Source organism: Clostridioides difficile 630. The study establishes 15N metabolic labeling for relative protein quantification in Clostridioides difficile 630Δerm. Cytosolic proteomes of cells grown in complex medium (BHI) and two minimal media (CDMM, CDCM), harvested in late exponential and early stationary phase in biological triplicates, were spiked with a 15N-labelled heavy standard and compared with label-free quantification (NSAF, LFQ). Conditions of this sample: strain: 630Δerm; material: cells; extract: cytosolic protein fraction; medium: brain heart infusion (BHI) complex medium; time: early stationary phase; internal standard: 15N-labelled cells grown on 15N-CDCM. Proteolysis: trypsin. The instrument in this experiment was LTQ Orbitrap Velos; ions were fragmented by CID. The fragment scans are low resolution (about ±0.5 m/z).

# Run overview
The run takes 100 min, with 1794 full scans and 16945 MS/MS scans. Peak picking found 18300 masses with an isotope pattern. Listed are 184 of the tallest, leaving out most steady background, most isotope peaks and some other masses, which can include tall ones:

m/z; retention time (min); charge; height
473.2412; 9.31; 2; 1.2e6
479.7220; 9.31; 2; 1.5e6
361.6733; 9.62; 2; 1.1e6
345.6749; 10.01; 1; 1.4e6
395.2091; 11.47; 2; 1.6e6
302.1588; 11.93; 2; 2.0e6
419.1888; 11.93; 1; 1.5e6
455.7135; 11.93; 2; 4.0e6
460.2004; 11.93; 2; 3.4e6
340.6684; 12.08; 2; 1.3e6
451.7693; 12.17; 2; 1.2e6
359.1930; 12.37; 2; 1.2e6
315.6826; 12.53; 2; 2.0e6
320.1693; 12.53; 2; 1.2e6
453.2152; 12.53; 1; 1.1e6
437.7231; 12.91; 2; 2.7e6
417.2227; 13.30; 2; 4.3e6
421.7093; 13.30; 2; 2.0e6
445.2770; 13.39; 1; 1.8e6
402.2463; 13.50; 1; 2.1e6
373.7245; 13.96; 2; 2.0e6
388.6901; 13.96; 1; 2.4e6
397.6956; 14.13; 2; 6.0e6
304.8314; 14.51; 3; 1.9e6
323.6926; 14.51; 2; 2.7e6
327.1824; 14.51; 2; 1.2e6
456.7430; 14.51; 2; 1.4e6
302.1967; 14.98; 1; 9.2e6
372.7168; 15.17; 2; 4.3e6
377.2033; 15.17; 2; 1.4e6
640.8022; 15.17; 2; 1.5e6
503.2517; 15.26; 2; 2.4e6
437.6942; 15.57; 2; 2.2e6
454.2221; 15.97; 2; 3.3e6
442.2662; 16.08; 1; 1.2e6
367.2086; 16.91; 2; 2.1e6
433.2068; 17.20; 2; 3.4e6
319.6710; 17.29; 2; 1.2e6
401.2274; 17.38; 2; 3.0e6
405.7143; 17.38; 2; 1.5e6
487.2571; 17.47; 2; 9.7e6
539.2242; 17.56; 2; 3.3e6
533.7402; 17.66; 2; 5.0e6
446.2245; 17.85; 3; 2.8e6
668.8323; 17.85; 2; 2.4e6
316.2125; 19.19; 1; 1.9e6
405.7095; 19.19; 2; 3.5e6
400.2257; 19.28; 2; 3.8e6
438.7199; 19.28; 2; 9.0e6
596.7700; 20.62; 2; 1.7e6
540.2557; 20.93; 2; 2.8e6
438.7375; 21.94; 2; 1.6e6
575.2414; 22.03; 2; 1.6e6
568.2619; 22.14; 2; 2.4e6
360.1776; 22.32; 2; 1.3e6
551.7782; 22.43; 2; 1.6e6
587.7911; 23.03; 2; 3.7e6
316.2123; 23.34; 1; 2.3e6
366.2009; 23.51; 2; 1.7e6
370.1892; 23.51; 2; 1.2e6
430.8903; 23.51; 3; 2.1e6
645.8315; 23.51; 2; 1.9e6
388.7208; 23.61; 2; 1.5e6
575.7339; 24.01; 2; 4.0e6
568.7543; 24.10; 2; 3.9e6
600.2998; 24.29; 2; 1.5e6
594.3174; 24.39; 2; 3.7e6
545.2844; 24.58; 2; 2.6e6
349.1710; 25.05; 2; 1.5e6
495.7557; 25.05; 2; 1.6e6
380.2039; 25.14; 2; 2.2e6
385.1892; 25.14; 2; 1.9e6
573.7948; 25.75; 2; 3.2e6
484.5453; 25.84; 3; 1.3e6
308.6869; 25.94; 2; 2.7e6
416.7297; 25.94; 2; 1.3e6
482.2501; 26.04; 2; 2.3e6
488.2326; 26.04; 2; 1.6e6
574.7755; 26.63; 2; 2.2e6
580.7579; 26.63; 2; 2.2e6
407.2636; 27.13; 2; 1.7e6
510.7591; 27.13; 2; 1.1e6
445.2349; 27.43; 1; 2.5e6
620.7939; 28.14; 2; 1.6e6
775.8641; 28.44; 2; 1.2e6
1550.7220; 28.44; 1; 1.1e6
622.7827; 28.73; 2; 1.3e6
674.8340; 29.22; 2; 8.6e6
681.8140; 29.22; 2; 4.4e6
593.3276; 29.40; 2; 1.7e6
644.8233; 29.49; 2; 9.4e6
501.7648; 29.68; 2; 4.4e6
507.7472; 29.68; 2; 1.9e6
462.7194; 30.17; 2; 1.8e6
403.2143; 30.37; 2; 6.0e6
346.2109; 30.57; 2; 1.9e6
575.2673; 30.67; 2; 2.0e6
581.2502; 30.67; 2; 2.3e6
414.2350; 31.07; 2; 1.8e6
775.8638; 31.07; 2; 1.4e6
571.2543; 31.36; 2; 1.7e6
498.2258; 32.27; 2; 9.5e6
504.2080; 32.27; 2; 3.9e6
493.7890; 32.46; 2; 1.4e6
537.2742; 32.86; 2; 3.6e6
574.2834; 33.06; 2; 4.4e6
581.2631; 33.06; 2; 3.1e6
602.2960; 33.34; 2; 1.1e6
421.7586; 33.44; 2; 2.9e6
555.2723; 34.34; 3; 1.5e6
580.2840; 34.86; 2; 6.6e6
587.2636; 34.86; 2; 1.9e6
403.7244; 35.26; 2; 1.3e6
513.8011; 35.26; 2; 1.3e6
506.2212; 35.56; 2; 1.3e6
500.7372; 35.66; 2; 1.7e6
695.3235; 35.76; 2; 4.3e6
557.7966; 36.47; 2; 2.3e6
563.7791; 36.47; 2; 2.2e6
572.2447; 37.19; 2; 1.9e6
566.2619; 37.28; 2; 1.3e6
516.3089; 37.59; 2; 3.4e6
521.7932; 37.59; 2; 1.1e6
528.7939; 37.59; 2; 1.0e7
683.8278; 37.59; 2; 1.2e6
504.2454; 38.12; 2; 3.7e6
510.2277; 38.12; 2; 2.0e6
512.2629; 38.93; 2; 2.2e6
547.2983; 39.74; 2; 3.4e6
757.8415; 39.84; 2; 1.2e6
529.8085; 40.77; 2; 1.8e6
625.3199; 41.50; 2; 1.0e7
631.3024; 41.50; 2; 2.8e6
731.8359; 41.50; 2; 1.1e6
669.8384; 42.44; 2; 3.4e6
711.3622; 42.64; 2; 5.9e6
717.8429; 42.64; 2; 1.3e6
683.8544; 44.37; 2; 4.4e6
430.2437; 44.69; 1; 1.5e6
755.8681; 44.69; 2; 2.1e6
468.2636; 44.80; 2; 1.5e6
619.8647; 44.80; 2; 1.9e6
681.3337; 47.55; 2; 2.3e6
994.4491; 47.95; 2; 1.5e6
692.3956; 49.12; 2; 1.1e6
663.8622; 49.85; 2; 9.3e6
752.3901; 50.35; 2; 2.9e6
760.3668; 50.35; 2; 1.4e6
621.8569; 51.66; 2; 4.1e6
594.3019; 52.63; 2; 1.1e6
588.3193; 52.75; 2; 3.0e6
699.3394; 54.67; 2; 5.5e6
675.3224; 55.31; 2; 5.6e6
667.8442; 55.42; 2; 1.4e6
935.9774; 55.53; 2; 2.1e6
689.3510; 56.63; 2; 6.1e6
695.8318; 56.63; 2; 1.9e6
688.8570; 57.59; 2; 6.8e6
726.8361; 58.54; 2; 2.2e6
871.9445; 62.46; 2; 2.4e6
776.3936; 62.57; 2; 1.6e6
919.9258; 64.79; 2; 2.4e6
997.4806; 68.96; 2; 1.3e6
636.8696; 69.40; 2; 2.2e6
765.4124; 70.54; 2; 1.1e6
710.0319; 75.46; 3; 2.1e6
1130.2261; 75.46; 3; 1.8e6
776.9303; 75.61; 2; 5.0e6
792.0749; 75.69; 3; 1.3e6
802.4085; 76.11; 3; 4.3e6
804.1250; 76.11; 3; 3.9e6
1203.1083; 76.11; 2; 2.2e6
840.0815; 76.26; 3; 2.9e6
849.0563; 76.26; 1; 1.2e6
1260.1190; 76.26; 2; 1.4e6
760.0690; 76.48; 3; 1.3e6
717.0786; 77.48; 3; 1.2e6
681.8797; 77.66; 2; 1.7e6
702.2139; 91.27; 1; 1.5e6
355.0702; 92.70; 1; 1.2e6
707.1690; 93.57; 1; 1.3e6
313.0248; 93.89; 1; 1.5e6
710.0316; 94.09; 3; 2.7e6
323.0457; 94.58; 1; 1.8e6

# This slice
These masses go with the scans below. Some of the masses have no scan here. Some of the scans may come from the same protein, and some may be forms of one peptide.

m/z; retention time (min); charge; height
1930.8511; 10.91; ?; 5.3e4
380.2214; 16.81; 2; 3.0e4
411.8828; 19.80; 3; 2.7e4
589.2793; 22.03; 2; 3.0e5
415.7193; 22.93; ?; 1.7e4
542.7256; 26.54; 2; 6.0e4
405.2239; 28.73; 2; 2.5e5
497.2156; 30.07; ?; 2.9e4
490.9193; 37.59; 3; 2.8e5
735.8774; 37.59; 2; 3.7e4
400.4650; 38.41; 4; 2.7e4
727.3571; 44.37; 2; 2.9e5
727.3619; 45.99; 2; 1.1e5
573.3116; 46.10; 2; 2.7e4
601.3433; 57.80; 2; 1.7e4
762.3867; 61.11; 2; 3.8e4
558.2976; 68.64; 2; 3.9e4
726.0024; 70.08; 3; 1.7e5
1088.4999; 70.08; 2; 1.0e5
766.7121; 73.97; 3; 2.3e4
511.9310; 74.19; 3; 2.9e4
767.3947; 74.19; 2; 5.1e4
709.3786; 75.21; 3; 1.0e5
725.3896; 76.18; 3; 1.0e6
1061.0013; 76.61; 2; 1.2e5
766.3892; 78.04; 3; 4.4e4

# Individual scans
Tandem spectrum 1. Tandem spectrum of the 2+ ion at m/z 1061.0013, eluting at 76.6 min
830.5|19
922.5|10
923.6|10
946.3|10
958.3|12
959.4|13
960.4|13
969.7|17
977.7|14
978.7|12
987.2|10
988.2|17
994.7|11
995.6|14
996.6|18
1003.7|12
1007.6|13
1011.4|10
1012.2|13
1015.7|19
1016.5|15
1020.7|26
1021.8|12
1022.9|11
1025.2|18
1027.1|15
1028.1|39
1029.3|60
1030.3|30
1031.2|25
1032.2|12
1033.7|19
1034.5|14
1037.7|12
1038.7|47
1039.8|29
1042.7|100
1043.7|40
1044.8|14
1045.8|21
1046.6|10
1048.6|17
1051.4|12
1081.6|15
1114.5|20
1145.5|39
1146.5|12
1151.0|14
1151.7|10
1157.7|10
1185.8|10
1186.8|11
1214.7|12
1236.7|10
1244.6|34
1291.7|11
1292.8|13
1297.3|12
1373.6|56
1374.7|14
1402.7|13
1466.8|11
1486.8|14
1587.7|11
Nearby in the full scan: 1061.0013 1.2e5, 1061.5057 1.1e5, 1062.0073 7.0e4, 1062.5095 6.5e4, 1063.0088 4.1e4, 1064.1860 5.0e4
Rank 1: FLGESTIEVDSIEDYFEK
Match confidence: 90%
Source protein: Glycine--tRNA ligase beta subunit (glyS, Q182B8)
Labelled peaks:
830.5,y6
1145.5,y9
1244.6,y10
1373.6,y11
1486.8,y12
1587.7,y13
1291.7,b12
1402.7,b13-H2O
1146.5,y9 13C
1374.7,y11 13C

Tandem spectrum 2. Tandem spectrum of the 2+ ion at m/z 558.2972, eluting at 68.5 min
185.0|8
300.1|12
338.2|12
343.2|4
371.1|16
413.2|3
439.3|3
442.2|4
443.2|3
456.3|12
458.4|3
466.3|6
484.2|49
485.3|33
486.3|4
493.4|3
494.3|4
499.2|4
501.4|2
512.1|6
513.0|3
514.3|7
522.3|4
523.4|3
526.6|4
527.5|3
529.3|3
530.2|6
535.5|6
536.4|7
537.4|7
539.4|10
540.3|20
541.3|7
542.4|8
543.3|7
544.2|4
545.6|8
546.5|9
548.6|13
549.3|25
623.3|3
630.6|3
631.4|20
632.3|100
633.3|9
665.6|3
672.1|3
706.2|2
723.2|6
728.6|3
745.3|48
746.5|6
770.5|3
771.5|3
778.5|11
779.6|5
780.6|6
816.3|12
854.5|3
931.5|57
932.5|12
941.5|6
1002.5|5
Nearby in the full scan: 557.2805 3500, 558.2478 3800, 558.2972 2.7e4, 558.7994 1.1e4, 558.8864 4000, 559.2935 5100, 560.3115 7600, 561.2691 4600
Rank 1: LADALFFYR
Match confidence: 99%
Source protein: Glycine--tRNA ligase beta subunit (glyS, Q182B8)
Labelled peaks:
338.2,y2
485.3,y3
632.3,y4
745.3,y5
816.3,y6
931.5,y7
1002.5,y8
185.0,b2
300.1,b3
371.1,b4
484.2,b5
631.4,b6
778.5,b7
941.5,b8
343.2,a4
549.3,prec-H2O^2+
486.3,y3 13C
633.3,y4 13C
746.5,y5 13C
779.6,b7 13C
932.5,y7 13C

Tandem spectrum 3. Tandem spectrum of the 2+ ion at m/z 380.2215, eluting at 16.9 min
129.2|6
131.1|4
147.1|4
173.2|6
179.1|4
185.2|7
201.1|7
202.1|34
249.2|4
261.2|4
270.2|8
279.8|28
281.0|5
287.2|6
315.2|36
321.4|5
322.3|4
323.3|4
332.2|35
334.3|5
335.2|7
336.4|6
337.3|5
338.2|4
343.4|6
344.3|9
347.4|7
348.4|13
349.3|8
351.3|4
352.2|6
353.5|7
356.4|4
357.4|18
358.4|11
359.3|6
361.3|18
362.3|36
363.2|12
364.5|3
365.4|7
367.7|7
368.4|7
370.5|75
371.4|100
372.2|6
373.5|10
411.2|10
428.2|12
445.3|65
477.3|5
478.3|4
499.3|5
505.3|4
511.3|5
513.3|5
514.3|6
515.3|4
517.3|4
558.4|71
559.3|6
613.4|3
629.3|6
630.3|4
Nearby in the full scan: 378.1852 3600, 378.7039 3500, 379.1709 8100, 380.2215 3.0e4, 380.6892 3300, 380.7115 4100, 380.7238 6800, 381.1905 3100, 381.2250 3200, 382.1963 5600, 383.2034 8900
Rank 1: SNIIANK
Match confidence: 99%
Source protein: DNA topoisomerase 3 (topB2, Q185E5)
Labelled peaks:
147.1,y1
261.2,y2
332.2,y3
445.3,y4
558.4,y5
279.8,y5^2+
202.1,b2
315.2,b3
428.2,b4
499.3,b5
613.4,b6
129.2,y1-H2O
185.2,b2-NH3
411.2,b4-NH3
287.2,a3
371.4,prec-H2O^2+
559.3,y5 13C

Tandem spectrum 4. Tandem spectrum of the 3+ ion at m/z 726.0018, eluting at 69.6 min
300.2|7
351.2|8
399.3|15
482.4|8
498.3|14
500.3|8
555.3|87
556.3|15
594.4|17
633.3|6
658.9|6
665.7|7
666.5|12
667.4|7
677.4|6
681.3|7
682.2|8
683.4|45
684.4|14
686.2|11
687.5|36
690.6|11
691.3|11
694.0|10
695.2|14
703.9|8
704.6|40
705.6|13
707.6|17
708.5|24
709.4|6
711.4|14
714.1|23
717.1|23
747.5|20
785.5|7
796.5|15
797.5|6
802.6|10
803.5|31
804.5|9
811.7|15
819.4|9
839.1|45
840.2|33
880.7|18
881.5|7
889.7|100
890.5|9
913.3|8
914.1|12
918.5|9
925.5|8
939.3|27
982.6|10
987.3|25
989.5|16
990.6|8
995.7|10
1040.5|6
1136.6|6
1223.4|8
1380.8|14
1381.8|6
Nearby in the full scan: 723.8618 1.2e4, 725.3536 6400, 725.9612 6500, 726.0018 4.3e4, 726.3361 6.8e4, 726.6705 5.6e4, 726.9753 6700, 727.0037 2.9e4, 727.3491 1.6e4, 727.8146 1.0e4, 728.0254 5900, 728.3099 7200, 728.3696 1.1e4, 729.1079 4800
Rank 1: ADLVTGM(+15.99)VGEFDELQGFM(+15.99)GK
Match confidence: 99%
Source protein: Glycine--tRNA ligase beta subunit (glyS, Q182B8)
Labelled peaks:
351.2,y3
498.3,y4
555.3,y5
683.4,y6
796.5,y7
925.5,y8
1040.5,y9
594.4,y10^2+
658.9,y11^2+
687.5,y12^2+
839.1,y15^2+
889.7,y16^2+
939.3,y17^2+
995.7,y18^2+
300.2,b3
399.3,b4
500.3,b5
803.5,b8
989.5,b10
1136.6,b11
747.5,b14^2+
811.7,b15^2+
666.5,y6-NH3
482.4,b5-H2O
785.5,b8-H2O
802.6,b15-H2O^2+
987.3,b18^2+ or y18-NH3^2+
556.3,y5 13C
667.4,y6-NH3 13C
684.4,y6 13C
797.5,y7 13C
804.5,b8 13C
990.6,b10 13C

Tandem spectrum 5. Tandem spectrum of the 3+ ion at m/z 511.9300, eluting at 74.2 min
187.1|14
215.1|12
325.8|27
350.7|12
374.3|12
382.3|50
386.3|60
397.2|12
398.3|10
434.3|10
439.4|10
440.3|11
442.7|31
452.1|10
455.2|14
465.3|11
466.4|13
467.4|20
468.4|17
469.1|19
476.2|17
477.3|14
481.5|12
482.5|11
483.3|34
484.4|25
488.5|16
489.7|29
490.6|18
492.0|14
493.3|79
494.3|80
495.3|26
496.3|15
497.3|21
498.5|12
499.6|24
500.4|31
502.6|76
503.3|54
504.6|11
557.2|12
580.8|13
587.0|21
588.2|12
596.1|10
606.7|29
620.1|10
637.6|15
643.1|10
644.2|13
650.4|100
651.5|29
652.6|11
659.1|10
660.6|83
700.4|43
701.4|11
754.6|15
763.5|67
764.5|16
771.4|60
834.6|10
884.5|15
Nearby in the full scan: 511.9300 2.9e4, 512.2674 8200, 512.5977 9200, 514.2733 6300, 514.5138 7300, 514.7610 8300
Rank 1: DVEENLAIFELNK
Match confidence: 99%
Source protein: Isoleucine--tRNA ligase (ileS, Q182V2)
Labelled peaks:
374.3,y3
503.3,y4
650.4,y5
763.5,y6
382.3,y6^2+
834.6,y7
596.1,y10^2+
660.6,y11^2+
215.1,b2
700.4,b6
350.7,b6^2+
771.4,b7
386.3,b7^2+
884.5,b8
442.7,b8^2+
580.8,b10^2+
637.6,b11^2+
651.5,y5 13C
701.4,b6 13C
764.5,y6 13C

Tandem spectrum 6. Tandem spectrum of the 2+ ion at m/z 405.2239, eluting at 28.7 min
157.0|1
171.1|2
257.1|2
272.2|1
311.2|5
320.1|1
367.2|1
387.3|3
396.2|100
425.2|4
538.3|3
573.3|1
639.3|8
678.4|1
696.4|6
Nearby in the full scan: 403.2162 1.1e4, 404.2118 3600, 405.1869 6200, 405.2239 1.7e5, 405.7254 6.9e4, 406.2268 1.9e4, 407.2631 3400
Rank 1: LGTIYDK
Match confidence: 99%
Source protein: Glycine--tRNA ligase beta subunit (glyS, Q182B8)
Labelled peaks:
425.2,y3
538.3,y4
639.3,y5
696.4,y6
171.1,b2
311.2,y5-H2O^2+
678.4,y6-H2O
367.2,b4-H2O
396.2,prec-H2O^2+

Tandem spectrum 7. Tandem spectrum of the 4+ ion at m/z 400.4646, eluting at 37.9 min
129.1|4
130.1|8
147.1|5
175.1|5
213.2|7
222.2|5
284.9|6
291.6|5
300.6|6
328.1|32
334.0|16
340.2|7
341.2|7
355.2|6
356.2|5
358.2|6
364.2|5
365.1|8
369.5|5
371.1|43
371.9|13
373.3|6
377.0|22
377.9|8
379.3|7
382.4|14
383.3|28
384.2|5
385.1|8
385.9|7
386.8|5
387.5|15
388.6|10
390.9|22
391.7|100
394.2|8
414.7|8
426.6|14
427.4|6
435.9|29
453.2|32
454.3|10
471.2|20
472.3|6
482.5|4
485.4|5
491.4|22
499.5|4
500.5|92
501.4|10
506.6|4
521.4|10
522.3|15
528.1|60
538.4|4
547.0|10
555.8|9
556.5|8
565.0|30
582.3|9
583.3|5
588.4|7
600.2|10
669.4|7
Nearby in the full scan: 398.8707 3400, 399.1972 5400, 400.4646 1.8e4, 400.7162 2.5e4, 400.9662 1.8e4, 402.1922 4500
Rank 1: QNDLEEEIKGPAKK
Match confidence: 99%
Source protein: Glycine--tRNA ligase beta subunit (glyS, Q182B8)
Labelled peaks:
147.1,y1
371.1,y7^2+
435.9,y8^2+
334.0,y9^3+
565.0,y10^2+
377.0,y10^3+
358.2,b3
471.2,b4
600.2,b5
130.1,y1-NH3
582.3,b5-H2O
328.1,y3-H2O or y9-H2O^3+
453.2,y12^3+ or b4-H2O
491.4,y9-H2O^2+ or y13^3+
500.5,y9^2+ or y5
472.3,b4 13C

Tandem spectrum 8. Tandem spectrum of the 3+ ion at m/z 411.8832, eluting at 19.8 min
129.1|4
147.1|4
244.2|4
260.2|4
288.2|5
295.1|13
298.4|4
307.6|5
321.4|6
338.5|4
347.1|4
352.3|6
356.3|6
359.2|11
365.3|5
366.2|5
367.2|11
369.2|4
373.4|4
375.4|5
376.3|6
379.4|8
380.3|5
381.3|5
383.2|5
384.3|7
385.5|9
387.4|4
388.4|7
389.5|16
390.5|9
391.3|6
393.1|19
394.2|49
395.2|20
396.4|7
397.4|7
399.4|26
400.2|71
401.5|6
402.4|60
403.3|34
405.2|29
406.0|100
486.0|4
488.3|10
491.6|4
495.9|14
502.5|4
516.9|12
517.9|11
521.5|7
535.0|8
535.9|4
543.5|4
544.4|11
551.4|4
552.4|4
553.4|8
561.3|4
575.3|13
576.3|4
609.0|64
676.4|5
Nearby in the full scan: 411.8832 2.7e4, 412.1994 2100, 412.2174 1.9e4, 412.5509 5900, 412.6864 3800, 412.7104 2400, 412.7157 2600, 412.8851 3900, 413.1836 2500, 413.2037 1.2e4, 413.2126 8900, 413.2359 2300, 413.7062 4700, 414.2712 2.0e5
Rank 1: QDGKETSEVLK
Match confidence: 99%
Source protein: Glycine--tRNA ligase beta subunit (glyS, Q182B8)
Labelled peaks:
147.1,y1
260.2,y2
359.2,y3
488.3,y4
575.3,y5
288.2,y5^2+
676.4,y6
495.9,y9^2+
553.4,y10^2+
244.2,b2
394.2,y7-H2O^2+
544.4,b10^2+ or y10-H2O^2+
406.0,prec-H2O^3+
576.3,y5 13C

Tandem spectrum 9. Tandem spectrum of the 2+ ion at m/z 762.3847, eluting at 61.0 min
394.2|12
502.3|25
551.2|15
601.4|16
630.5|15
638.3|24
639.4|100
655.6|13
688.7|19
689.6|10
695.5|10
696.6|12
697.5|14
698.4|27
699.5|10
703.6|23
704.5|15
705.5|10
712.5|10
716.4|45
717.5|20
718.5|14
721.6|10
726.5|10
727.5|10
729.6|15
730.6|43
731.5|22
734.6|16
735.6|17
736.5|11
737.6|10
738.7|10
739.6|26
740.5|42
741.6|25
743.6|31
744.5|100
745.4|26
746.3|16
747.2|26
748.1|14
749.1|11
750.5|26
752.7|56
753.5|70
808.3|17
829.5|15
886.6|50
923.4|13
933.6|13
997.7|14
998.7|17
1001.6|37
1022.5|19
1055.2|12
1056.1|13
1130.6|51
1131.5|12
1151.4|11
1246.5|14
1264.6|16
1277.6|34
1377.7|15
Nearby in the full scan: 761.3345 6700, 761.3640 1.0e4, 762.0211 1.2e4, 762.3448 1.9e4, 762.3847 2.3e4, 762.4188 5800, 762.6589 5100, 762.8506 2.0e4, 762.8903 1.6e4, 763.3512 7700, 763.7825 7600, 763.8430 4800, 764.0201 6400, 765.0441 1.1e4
Rank 1: FVM(+15.99)EDGLDVEIIK
Match confidence: 99%
Source protein: Isoleucine--tRNA ligase (ileS, Q182V2)
Labelled peaks:
502.3,y4
601.4,y5
716.4,y6
829.5,y7
886.6,y8
1001.6,y9
1130.6,y10
1277.6,y11
639.4,y11^2+
394.2,b3
638.3,b5
808.3,b7
923.4,b8
1022.5,b9
1151.4,b10
1264.6,b11
1377.7,b12
698.4,y6-H2O
753.5,prec-H2O^2+
699.5,y6-H2O 13C
717.5,y6 13C
1131.5,y10 13C

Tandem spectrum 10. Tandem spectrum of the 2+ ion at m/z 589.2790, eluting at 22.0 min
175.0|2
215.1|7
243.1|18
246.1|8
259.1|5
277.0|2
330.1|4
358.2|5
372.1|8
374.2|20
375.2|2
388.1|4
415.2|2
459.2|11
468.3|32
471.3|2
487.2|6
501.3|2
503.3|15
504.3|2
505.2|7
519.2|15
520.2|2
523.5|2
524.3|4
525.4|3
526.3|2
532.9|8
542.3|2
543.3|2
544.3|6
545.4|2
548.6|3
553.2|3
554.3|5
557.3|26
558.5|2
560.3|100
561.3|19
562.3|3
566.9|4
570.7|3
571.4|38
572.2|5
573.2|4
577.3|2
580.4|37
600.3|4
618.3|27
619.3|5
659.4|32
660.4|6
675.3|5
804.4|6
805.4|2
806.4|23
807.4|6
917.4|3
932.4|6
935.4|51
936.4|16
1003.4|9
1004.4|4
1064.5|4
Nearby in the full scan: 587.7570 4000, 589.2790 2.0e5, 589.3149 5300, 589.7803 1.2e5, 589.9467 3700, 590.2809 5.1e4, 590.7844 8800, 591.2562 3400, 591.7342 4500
Rank 1: IEEM(+15.99)VGEQAR
Match confidence: 99%
Source protein: Enolase (eno, Q181T5)
Labelled peaks:
175.0,y1
246.1,y2
374.2,y3
503.3,y4
560.3,y5
659.4,y6
806.4,y7
935.4,y8
468.3,y8^2+
1064.5,y9
243.1,b2
372.1,b3
519.2,b4
618.3,b5
675.3,b6
804.4,b7
932.4,b8
1003.4,b9
542.3,y5-H2O
543.3,y5-NH3
917.4,y8-H2O
459.2,y8-H2O^2+
501.3,b4-H2O
600.3,b5-H2O
215.1,a2
580.4,prec-H2O^2+
375.2,y3 13C
504.3,y4 13C
520.2,b4 13C
561.3,y5 13C
619.3,b5 13C
660.4,y6 13C
805.4,b7 13C
807.4,y7 13C
936.4,y8 13C
1004.4,b9 13C

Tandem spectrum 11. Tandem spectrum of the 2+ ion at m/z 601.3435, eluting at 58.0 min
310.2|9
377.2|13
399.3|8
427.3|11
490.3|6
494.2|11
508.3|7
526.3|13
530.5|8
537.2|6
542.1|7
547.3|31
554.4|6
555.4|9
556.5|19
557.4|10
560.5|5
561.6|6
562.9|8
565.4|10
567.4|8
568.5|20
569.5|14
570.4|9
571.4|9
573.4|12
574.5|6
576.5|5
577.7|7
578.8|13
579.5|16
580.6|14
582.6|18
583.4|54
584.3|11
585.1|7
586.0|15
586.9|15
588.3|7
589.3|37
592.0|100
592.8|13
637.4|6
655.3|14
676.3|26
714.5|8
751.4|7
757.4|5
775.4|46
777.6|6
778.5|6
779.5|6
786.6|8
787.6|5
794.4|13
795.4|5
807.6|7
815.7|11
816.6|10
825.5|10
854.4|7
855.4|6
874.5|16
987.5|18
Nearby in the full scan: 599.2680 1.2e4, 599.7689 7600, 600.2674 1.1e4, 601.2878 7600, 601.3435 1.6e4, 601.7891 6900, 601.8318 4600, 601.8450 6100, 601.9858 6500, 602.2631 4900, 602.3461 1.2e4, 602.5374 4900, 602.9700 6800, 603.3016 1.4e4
Rank 1: LTLVVEGLSDR
Match confidence: 99%
Source protein: Glycine--tRNA ligase beta subunit (glyS, Q182B8)
Labelled peaks:
377.2,y3
490.3,y4
547.3,y5
676.3,y6
775.4,y7
874.5,y8
987.5,y9
427.3,b4
526.3,b5
655.3,b6
825.5,b8
757.4,y7-H2O
310.2,b3-H2O
508.3,b5-H2O
637.4,b6-H2O
807.6,b8-H2O
399.3,a4
592.0,prec-H2O^2+

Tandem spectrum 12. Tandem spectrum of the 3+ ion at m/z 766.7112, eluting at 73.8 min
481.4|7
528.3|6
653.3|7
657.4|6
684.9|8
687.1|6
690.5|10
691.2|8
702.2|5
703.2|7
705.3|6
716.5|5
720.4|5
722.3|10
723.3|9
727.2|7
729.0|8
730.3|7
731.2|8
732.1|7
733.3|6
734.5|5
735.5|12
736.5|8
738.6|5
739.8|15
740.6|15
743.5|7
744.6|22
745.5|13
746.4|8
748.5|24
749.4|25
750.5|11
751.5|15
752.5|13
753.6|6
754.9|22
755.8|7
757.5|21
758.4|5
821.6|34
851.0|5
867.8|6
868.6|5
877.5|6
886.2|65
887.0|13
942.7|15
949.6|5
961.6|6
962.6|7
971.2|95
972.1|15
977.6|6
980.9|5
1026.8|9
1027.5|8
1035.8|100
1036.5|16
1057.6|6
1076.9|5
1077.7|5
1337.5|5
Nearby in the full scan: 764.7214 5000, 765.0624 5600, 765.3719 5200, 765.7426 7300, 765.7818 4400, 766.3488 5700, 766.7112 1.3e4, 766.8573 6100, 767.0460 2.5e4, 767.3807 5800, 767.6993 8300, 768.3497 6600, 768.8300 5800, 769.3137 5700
Rank 1: DLEGLEYEQLM(+15.99)PFVEVDKK
Match confidence: 99%
Source protein: Isoleucine--tRNA ligase (ileS, Q182V2)
Labelled peaks:
961.6,y8
481.4,y8^2+
739.8,y12^2+
821.6,y13^2+
886.2,y14^2+
942.7,y15^2+
971.2,y16^2+
1035.8,y17^2+
528.3,b5
657.4,b6
1077.7,b9
1337.5,b11

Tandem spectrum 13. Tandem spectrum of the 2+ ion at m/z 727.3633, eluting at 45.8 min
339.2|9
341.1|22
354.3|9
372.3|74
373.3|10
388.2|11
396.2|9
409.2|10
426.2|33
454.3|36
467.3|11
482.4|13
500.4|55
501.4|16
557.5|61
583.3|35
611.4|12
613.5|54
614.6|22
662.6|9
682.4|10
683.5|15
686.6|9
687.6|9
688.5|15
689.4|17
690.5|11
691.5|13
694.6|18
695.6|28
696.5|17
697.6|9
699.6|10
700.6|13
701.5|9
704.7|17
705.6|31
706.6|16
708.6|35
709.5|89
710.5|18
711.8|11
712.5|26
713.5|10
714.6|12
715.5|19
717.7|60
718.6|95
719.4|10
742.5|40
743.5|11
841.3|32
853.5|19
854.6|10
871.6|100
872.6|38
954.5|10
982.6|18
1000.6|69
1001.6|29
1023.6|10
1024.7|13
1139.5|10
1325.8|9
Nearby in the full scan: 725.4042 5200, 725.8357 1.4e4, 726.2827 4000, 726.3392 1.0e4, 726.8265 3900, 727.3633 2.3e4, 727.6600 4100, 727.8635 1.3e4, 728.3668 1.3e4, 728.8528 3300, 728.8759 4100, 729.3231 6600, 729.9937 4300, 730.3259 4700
Rank 1: (-17.03)-QNDLEEEIKGPAK
Match confidence: 99%
Source protein: Glycine--tRNA ligase beta subunit (glyS, Q182B8)
Labelled peaks:
372.3,y4
500.4,y5
613.5,y6
742.5,y7
871.6,y8
1000.6,y9
557.5,y10^2+
341.1,b3
454.3,b4
583.3,b5
841.3,b7
954.5,b8
1139.5,b10
354.3,y4-H2O
482.4,y5-H2O
853.5,y8-H2O
1325.8,y12-NH3
426.2,a4
718.6,prec-H2O^2+
373.3,y4 13C
501.4,y5 13C
614.6,y6 13C
743.5,y7 13C
872.6,y8 13C
1001.6,y9 13C

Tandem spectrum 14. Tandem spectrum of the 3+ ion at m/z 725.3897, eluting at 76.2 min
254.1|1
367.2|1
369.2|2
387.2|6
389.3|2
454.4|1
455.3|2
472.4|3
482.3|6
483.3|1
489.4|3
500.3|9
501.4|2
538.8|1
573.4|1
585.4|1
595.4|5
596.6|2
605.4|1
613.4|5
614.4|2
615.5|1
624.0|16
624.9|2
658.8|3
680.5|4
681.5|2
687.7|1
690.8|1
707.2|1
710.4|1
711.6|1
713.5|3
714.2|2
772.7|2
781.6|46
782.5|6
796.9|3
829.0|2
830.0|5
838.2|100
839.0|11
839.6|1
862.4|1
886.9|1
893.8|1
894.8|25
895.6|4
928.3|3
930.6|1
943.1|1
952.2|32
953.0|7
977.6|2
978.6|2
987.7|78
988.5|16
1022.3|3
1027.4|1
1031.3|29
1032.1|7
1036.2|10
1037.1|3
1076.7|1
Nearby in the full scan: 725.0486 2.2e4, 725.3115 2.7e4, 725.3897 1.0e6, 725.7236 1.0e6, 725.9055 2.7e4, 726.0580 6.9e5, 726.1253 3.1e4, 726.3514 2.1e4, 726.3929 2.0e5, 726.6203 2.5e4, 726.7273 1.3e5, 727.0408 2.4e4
Rank 1: LSADILDSLGLVDEKTDTIR
Match confidence: 99%
Source protein: Glycine--tRNA ligase beta subunit (glyS, Q182B8)
Labelled peaks:
977.6,y8
489.4,y8^2+
624.0,y11^2+
680.5,y12^2+
781.6,y14^2+
838.2,y15^2+
894.8,y16^2+
952.2,y17^2+
987.7,y18^2+
658.8,y18^3+
1031.3,y19^2+
387.2,b4
500.3,b5
613.4,b6
928.3,b9
1022.3,y19-H2O^2+
369.2,b4-H2O
482.3,b5-H2O
472.4,a5
483.3,b5-H2O 13C
501.4,b5 13C
614.4,b6 13C

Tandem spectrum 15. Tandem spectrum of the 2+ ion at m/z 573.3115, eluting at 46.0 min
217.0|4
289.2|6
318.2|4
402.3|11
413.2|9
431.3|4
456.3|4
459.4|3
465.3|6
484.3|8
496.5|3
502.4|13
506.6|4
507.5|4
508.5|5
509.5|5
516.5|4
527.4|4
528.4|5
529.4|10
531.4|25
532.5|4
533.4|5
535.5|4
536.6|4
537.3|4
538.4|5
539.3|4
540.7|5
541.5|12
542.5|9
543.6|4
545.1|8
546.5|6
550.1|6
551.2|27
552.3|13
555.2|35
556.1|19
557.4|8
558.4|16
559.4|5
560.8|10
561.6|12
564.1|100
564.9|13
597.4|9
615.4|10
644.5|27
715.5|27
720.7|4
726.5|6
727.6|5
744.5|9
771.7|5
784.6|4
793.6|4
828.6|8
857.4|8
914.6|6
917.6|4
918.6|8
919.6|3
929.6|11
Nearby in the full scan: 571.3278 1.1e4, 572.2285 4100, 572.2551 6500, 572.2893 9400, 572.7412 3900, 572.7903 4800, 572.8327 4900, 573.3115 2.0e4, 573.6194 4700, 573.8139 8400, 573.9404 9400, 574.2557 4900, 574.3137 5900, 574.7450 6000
Rank 1: SETLALEINR
Match confidence: 99%
Source protein: Isoleucine--tRNA ligase (ileS, Q182V2)
Labelled peaks:
289.2,y2
402.3,y3
531.4,y4
644.5,y5
715.5,y6
828.6,y7
929.6,y8
465.3,y8^2+
318.2,b3
431.3,b4
502.4,b5
615.4,b6
744.5,b7
484.3,b5-H2O
597.4,b6-H2O
726.5,b7-H2O
564.1,prec-H2O^2+
532.5,y4 13C

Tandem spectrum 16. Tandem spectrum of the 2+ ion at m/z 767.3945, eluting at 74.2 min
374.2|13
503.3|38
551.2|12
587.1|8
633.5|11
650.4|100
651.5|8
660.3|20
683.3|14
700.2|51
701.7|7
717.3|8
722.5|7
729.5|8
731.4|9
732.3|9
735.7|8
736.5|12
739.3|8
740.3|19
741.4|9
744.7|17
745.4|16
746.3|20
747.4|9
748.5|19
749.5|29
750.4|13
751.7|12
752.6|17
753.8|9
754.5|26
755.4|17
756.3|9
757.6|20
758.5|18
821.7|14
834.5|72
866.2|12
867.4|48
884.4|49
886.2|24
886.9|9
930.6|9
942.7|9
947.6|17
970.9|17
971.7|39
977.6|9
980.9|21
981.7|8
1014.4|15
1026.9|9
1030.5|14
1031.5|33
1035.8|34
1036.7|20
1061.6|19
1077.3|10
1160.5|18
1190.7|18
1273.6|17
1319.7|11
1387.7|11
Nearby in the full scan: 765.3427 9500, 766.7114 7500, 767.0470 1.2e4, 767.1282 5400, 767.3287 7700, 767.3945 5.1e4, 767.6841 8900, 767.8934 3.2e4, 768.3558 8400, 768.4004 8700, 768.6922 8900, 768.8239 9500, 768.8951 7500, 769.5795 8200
The same neutral mass as scan 5, in a different charge state and at about the same time. The peaks in common include that scan's b6, b8, y3, y4, y5, y7 and y11^2+.
Rank 1: DVEENLAIFELNK
Match confidence: 99%
Source protein: Isoleucine--tRNA ligase (ileS, Q182V2)
Labelled peaks:
374.2,y3
503.3,y4
650.4,y5
834.5,y7
947.6,y8
1061.6,y9
1190.7,y10
1319.7,y11
660.3,y11^2+
587.1,b5
700.2,b6
884.4,b8
1031.5,b9
1160.5,b10
1273.6,b11
1387.7,b12
930.6,y8-NH3
683.3,b6-NH3
867.4,b8-NH3
1014.4,b9-NH3
651.5,y5 13C

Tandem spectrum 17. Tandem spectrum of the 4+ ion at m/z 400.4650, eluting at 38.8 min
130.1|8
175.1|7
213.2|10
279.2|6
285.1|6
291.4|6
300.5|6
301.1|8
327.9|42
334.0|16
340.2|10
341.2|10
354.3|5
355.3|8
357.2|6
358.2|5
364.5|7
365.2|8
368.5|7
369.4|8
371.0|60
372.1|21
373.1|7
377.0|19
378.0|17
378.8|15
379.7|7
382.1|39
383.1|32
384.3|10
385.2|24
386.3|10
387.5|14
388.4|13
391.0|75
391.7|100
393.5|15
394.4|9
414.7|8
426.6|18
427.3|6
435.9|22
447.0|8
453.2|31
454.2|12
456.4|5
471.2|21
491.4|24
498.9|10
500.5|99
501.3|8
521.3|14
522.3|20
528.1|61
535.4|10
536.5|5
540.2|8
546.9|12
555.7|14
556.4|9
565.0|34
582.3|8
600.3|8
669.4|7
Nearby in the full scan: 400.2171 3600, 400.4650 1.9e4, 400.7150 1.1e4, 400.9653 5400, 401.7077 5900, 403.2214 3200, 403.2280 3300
The same precursor as scan 7. The peaks in common include that scan's b4, b5, y8^2+ and y10^2+.
Rank 1: QNDLEEEIKGPAKK
Match confidence: 99%
Source protein: Glycine--tRNA ligase beta subunit (glyS, Q182B8)
Labelled peaks:
435.9,y8^2+
565.0,y10^2+
471.2,b4
600.3,b5
130.1,y1-NH3
340.2,b3-H2O
582.3,b5-H2O
371.0,y7^2+ or y10-H2O^3+
453.2,y12^3+ or b4-H2O
500.5,y5 or y9^2+

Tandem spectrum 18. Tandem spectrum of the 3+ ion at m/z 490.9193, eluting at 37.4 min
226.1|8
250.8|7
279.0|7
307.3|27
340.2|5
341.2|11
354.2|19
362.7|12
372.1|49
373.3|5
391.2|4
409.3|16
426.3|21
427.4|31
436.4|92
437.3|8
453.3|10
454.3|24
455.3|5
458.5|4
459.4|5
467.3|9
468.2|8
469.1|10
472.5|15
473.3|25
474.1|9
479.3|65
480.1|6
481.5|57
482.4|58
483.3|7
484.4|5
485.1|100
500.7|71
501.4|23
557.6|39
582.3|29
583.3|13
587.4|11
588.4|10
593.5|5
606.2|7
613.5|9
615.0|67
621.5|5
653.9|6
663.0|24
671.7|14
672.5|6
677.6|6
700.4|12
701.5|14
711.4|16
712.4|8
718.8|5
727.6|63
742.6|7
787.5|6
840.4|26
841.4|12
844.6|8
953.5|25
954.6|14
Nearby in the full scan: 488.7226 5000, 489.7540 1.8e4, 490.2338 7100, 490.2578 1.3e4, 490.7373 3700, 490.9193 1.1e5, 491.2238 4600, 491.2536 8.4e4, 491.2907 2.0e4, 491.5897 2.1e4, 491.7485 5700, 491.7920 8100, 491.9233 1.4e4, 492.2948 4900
Compared with scan 13, the neutral mass is about 17.02 Da heavier. The peaks in common include scan 13's y4, y6, y7 and y10^2+.
Rank 1: QNDLEEEIKGPAK
Match confidence: 99%
Source protein: Glycine--tRNA ligase beta subunit (glyS, Q182B8)
Labelled peaks:
372.1,y4
250.8,y5^2+
613.5,y6
307.3,y6^2+
742.6,y7
436.4,y8^2+
500.7,y9^2+
557.6,y10^2+
615.0,y11^2+
671.7,y12^2+
354.2,y4-H2O
482.4,y5-H2O
226.1,b2-NH3
340.2,b3-H2O
341.2,b3-NH3
454.3,b4-NH3
582.3,b5-H2O
953.5,b8-H2O
653.9,b12-H2O^2+
663.0,b12^2+ or y12-H2O^2+
485.1,prec-H2O^3+
373.3,y4 13C
455.3,b4-NH3 13C
583.3,b5-H2O 13C
954.6,b8-H2O 13C

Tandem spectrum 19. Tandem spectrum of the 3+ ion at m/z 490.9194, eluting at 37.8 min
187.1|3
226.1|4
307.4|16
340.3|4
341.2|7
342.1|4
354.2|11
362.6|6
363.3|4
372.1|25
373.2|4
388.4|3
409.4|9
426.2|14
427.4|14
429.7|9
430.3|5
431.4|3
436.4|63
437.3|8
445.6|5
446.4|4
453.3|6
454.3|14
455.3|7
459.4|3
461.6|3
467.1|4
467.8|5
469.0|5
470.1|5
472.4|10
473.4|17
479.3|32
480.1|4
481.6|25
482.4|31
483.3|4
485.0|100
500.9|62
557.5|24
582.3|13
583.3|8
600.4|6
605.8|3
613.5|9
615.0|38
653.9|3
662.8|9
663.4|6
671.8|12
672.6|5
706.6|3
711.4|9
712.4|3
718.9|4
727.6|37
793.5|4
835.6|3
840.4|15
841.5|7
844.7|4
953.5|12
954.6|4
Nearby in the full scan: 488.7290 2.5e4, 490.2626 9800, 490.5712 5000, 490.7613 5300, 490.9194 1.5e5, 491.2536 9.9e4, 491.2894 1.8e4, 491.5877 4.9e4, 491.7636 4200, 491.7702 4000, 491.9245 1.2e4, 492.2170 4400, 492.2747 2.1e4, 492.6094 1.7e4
Same precursor as scan 18 and at about the same time. Shared peaks include that scan's y6, y6^2+, y8^2+, y9^2+, y10^2+, y11^2+ and y12^2+.
Rank 1: QNDLEEEIKGPAK
Match confidence: 99%
Source protein: Glycine--tRNA ligase beta subunit (glyS, Q182B8)
Labelled peaks:
613.5,y6
307.4,y6^2+
436.4,y8^2+
500.9,y9^2+
557.5,y10^2+
615.0,y11^2+
671.8,y12^2+
600.4,b5
429.7,b7^2+
354.2,y4-H2O
482.4,y5-H2O
226.1,b2-NH3
341.2,b3-NH3
454.3,b4-NH3
582.3,b5-H2O
711.4,b6-H2O
840.4,b7-H2O
953.5,b8-H2O
662.8,b12^2+ or y12-H2O^2+
485.0,prec-H2O^3+
712.4,b6-H2O 13C
841.5,b7-H2O 13C
954.6,b8-H2O 13C

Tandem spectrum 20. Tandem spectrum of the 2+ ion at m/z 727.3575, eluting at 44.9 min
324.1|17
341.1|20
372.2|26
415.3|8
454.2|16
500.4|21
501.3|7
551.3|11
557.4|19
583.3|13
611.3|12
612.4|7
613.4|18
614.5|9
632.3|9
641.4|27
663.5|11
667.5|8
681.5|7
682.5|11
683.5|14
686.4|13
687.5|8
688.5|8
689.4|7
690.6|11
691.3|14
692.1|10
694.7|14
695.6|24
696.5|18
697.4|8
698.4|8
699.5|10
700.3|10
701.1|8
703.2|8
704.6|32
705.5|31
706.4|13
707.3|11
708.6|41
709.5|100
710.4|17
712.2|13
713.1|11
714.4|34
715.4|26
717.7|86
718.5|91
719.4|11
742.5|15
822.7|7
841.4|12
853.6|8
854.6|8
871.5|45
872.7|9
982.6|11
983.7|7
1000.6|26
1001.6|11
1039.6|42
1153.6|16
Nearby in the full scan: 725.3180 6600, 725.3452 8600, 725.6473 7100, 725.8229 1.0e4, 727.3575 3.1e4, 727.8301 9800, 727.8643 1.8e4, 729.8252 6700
Same precursor as scan 13. The peaks in common include that scan's b7, y4, y5, y6, y7, y8, y9 and y10^2+.
Rank 1: (-17.03)-QNDLEEEIKGPAK
Match confidence: 90%
Source protein: Glycine--tRNA ligase beta subunit (glyS, Q182B8)
Labelled peaks:
372.2,y4
500.4,y5
613.4,y6
742.5,y7
871.5,y8
1000.6,y9
557.4,y10^2+
341.1,b3
454.2,b4
583.3,b5
712.2,b6
841.4,b7
324.1,b3-NH3
718.5,prec-H2O^2+
501.3,y5 13C
614.5,y6 13C
872.7,y8 13C
1001.6,y9 13C

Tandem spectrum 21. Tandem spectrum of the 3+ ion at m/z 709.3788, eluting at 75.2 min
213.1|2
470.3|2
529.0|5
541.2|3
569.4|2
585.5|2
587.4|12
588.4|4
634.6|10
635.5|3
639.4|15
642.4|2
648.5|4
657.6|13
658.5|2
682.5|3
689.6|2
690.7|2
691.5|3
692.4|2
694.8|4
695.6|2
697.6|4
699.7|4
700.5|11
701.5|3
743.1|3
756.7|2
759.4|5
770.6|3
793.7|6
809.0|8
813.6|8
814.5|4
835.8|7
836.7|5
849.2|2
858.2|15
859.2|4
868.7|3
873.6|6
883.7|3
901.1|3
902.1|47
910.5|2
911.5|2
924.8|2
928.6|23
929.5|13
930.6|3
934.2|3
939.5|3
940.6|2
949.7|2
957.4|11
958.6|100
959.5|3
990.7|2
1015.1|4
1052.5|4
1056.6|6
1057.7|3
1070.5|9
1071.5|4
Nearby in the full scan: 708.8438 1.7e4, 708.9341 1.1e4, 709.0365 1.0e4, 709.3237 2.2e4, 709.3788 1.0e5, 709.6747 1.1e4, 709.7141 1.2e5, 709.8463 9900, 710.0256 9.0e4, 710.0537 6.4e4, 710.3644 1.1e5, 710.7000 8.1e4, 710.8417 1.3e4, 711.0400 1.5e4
Rank 1: (-17.03)-QDGKETSEVLKDILPETIK
Match confidence: 99%
Source protein: Glycine--tRNA ligase beta subunit (glyS, Q182B8)
Labelled peaks:
587.4,y5
700.5,y6
813.6,y7
928.6,y8
1056.6,y9
529.0,y9^2+
585.5,y10^2+
743.1,y13^2+
858.2,y15^2+
541.2,b5
642.4,b6
957.4,b9
1070.5,b10
657.6,b12^2+
682.5,y6-H2O
911.5,y8-NH3
1052.5,b10-H2O
588.4,y5 13C
701.5,y6 13C
814.5,y7 13C
929.5,y8 13C
1057.7,y9 13C
1071.5,b10 13C

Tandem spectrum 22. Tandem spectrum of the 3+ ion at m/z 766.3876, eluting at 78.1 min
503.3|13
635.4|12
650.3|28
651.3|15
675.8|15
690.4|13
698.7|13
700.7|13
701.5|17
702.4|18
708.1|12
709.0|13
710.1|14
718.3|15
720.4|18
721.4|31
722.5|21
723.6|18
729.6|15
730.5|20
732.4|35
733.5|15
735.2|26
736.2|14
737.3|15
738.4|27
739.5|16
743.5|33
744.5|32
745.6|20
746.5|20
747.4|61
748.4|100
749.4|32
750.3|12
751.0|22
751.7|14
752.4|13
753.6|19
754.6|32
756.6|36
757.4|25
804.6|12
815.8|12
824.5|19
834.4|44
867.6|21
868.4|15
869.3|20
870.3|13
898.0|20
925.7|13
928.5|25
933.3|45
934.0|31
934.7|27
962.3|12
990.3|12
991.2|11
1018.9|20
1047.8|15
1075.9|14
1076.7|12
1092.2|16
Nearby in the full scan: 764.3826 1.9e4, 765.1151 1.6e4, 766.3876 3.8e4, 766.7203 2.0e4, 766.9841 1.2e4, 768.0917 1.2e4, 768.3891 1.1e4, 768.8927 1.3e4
Rank 1: FNNLM(+15.99)KDVEENLAIFELNK
Match confidence: 50%
Source protein: Isoleucine--tRNA ligase (ileS, Q182V2), if the peptide is right
Labelled peaks:
503.3,y4
650.3,y5
834.4,y7
710.1,y12^2+
675.8,b11^2+
732.4,b12^2+
824.5,b14^2+
898.0,b15^2+
1018.9,b17^2+ or y17^2+
1075.9,y18^2+ or b18^2+
651.3,y5 13C

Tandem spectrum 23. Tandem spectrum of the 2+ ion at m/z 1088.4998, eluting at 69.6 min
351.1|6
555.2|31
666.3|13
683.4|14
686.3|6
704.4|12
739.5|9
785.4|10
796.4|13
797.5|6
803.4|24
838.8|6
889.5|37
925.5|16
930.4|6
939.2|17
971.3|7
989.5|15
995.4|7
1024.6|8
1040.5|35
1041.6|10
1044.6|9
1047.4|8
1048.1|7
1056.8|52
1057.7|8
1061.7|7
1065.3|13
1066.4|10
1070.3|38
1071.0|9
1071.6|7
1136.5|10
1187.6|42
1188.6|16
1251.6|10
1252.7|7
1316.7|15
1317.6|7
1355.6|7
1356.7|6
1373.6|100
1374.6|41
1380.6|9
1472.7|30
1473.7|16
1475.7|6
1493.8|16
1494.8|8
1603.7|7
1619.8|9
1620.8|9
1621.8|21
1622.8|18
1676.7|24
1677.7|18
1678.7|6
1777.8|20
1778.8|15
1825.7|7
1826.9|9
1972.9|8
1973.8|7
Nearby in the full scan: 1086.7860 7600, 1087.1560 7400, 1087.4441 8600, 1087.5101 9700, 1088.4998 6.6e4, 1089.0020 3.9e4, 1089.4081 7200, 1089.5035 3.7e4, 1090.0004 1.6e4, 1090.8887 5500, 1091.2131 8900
The same neutral mass as scan 4, at another charge and at about the same time. Recurring here: that scan's y6, y7, y8, y9, y15^2+, y16^2+, y17^2+ and y18^2+.
Rank 1: ADLVTGM(+15.99)VGEFDELQGFM(+15.99)GK
Match confidence: 99%
Source protein: Glycine--tRNA ligase beta subunit (glyS, Q182B8)
Labelled peaks:
351.1,y3
555.2,y5
683.4,y6
796.4,y7
925.5,y8
1040.5,y9
1187.6,y10
1316.7,y11
1373.6,y12
1472.7,y13
1619.8,y14
1676.7,y15
838.8,y15^2+
1777.8,y16
889.5,y16^2+
939.2,y17^2+
995.4,y18^2+
704.4,b7
803.4,b8
989.5,b10
1136.5,b11
1251.6,b12
1380.6,b13
1493.8,b14
1621.8,b15
1825.7,b17
666.3,y6-NH3
1355.6,y12-H2O
686.3,b7-H2O
785.4,b8-H2O
1475.7,b14-H2O
1603.7,b15-H2O
797.5,y7 13C
1041.6,y9 13C
1188.6,y10 13C
1252.7,b12 13C
1317.6,y11 13C
1374.6,y12 13C
1473.7,y13 13C
1494.8,b14 13C
1620.8,y14 13C
1622.8,b15 13C
1677.7,y15 13C
1778.8,y16 13C
1826.9,b17 13C

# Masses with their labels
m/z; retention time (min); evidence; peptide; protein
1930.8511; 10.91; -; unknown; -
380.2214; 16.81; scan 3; SNIIANK; topB2
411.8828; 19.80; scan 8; QDGKETSEVLK; glyS
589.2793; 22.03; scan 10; IEEM(+15.99)VGEQAR; eno
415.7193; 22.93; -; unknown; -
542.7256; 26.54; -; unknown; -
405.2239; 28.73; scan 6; LGTIYDK; glyS
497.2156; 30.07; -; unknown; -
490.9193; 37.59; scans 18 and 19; QNDLEEEIKGPAK; glyS
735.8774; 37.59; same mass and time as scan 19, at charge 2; QNDLEEEIKGPAK; glyS
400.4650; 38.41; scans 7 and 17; QNDLEEEIKGPAKK; glyS
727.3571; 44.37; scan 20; (-17.03)-QNDLEEEIKGPAK; glyS
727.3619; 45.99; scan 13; (-17.03)-QNDLEEEIKGPAK; glyS
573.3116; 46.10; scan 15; SETLALEINR; ileS
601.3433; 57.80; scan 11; LTLVVEGLSDR; glyS
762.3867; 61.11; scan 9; FVM(+15.99)EDGLDVEIIK; ileS
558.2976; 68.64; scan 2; LADALFFYR; glyS
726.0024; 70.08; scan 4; ADLVTGM(+15.99)VGEFDELQGFM(+15.99)GK; glyS
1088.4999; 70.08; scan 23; ADLVTGM(+15.99)VGEFDELQGFM(+15.99)GK; glyS
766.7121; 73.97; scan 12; DLEGLEYEQLM(+15.99)PFVEVDKK; ileS
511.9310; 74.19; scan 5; DVEENLAIFELNK; ileS
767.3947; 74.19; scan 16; DVEENLAIFELNK; ileS
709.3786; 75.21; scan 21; (-17.03)-QDGKETSEVLKDILPETIK; glyS
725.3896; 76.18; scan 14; LSADILDSLGLVDEKTDTIR; glyS
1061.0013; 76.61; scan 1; FLGESTIEVDSIEDYFEK; glyS
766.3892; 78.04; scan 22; FNNLM(+15.99)KDVEENLAIFELNK (only a guess); ileS, if the peptide is right

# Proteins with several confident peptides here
- Scans 1, 2, 4, 6, 7, 8, 11, 13, 14, 17, 18, 19, 20, 21 and 23: 10 peptides of Glycine--tRNA ligase beta subunit (glyS, Q182B8). These scans cover residues 53-77, 121-139, 190-207, 324-332, 355-361, 368-387 and 394-413 of its 688 residues.
- Scans 5, 9, 12, 15 and 16: 4 peptides of Isoleucine--tRNA ligase (ileS, Q182V2). These scans cover residues 279-297, 356-368, 692-704 and 1003-1012 of its 1035 residues. Scan 22 may belong here too.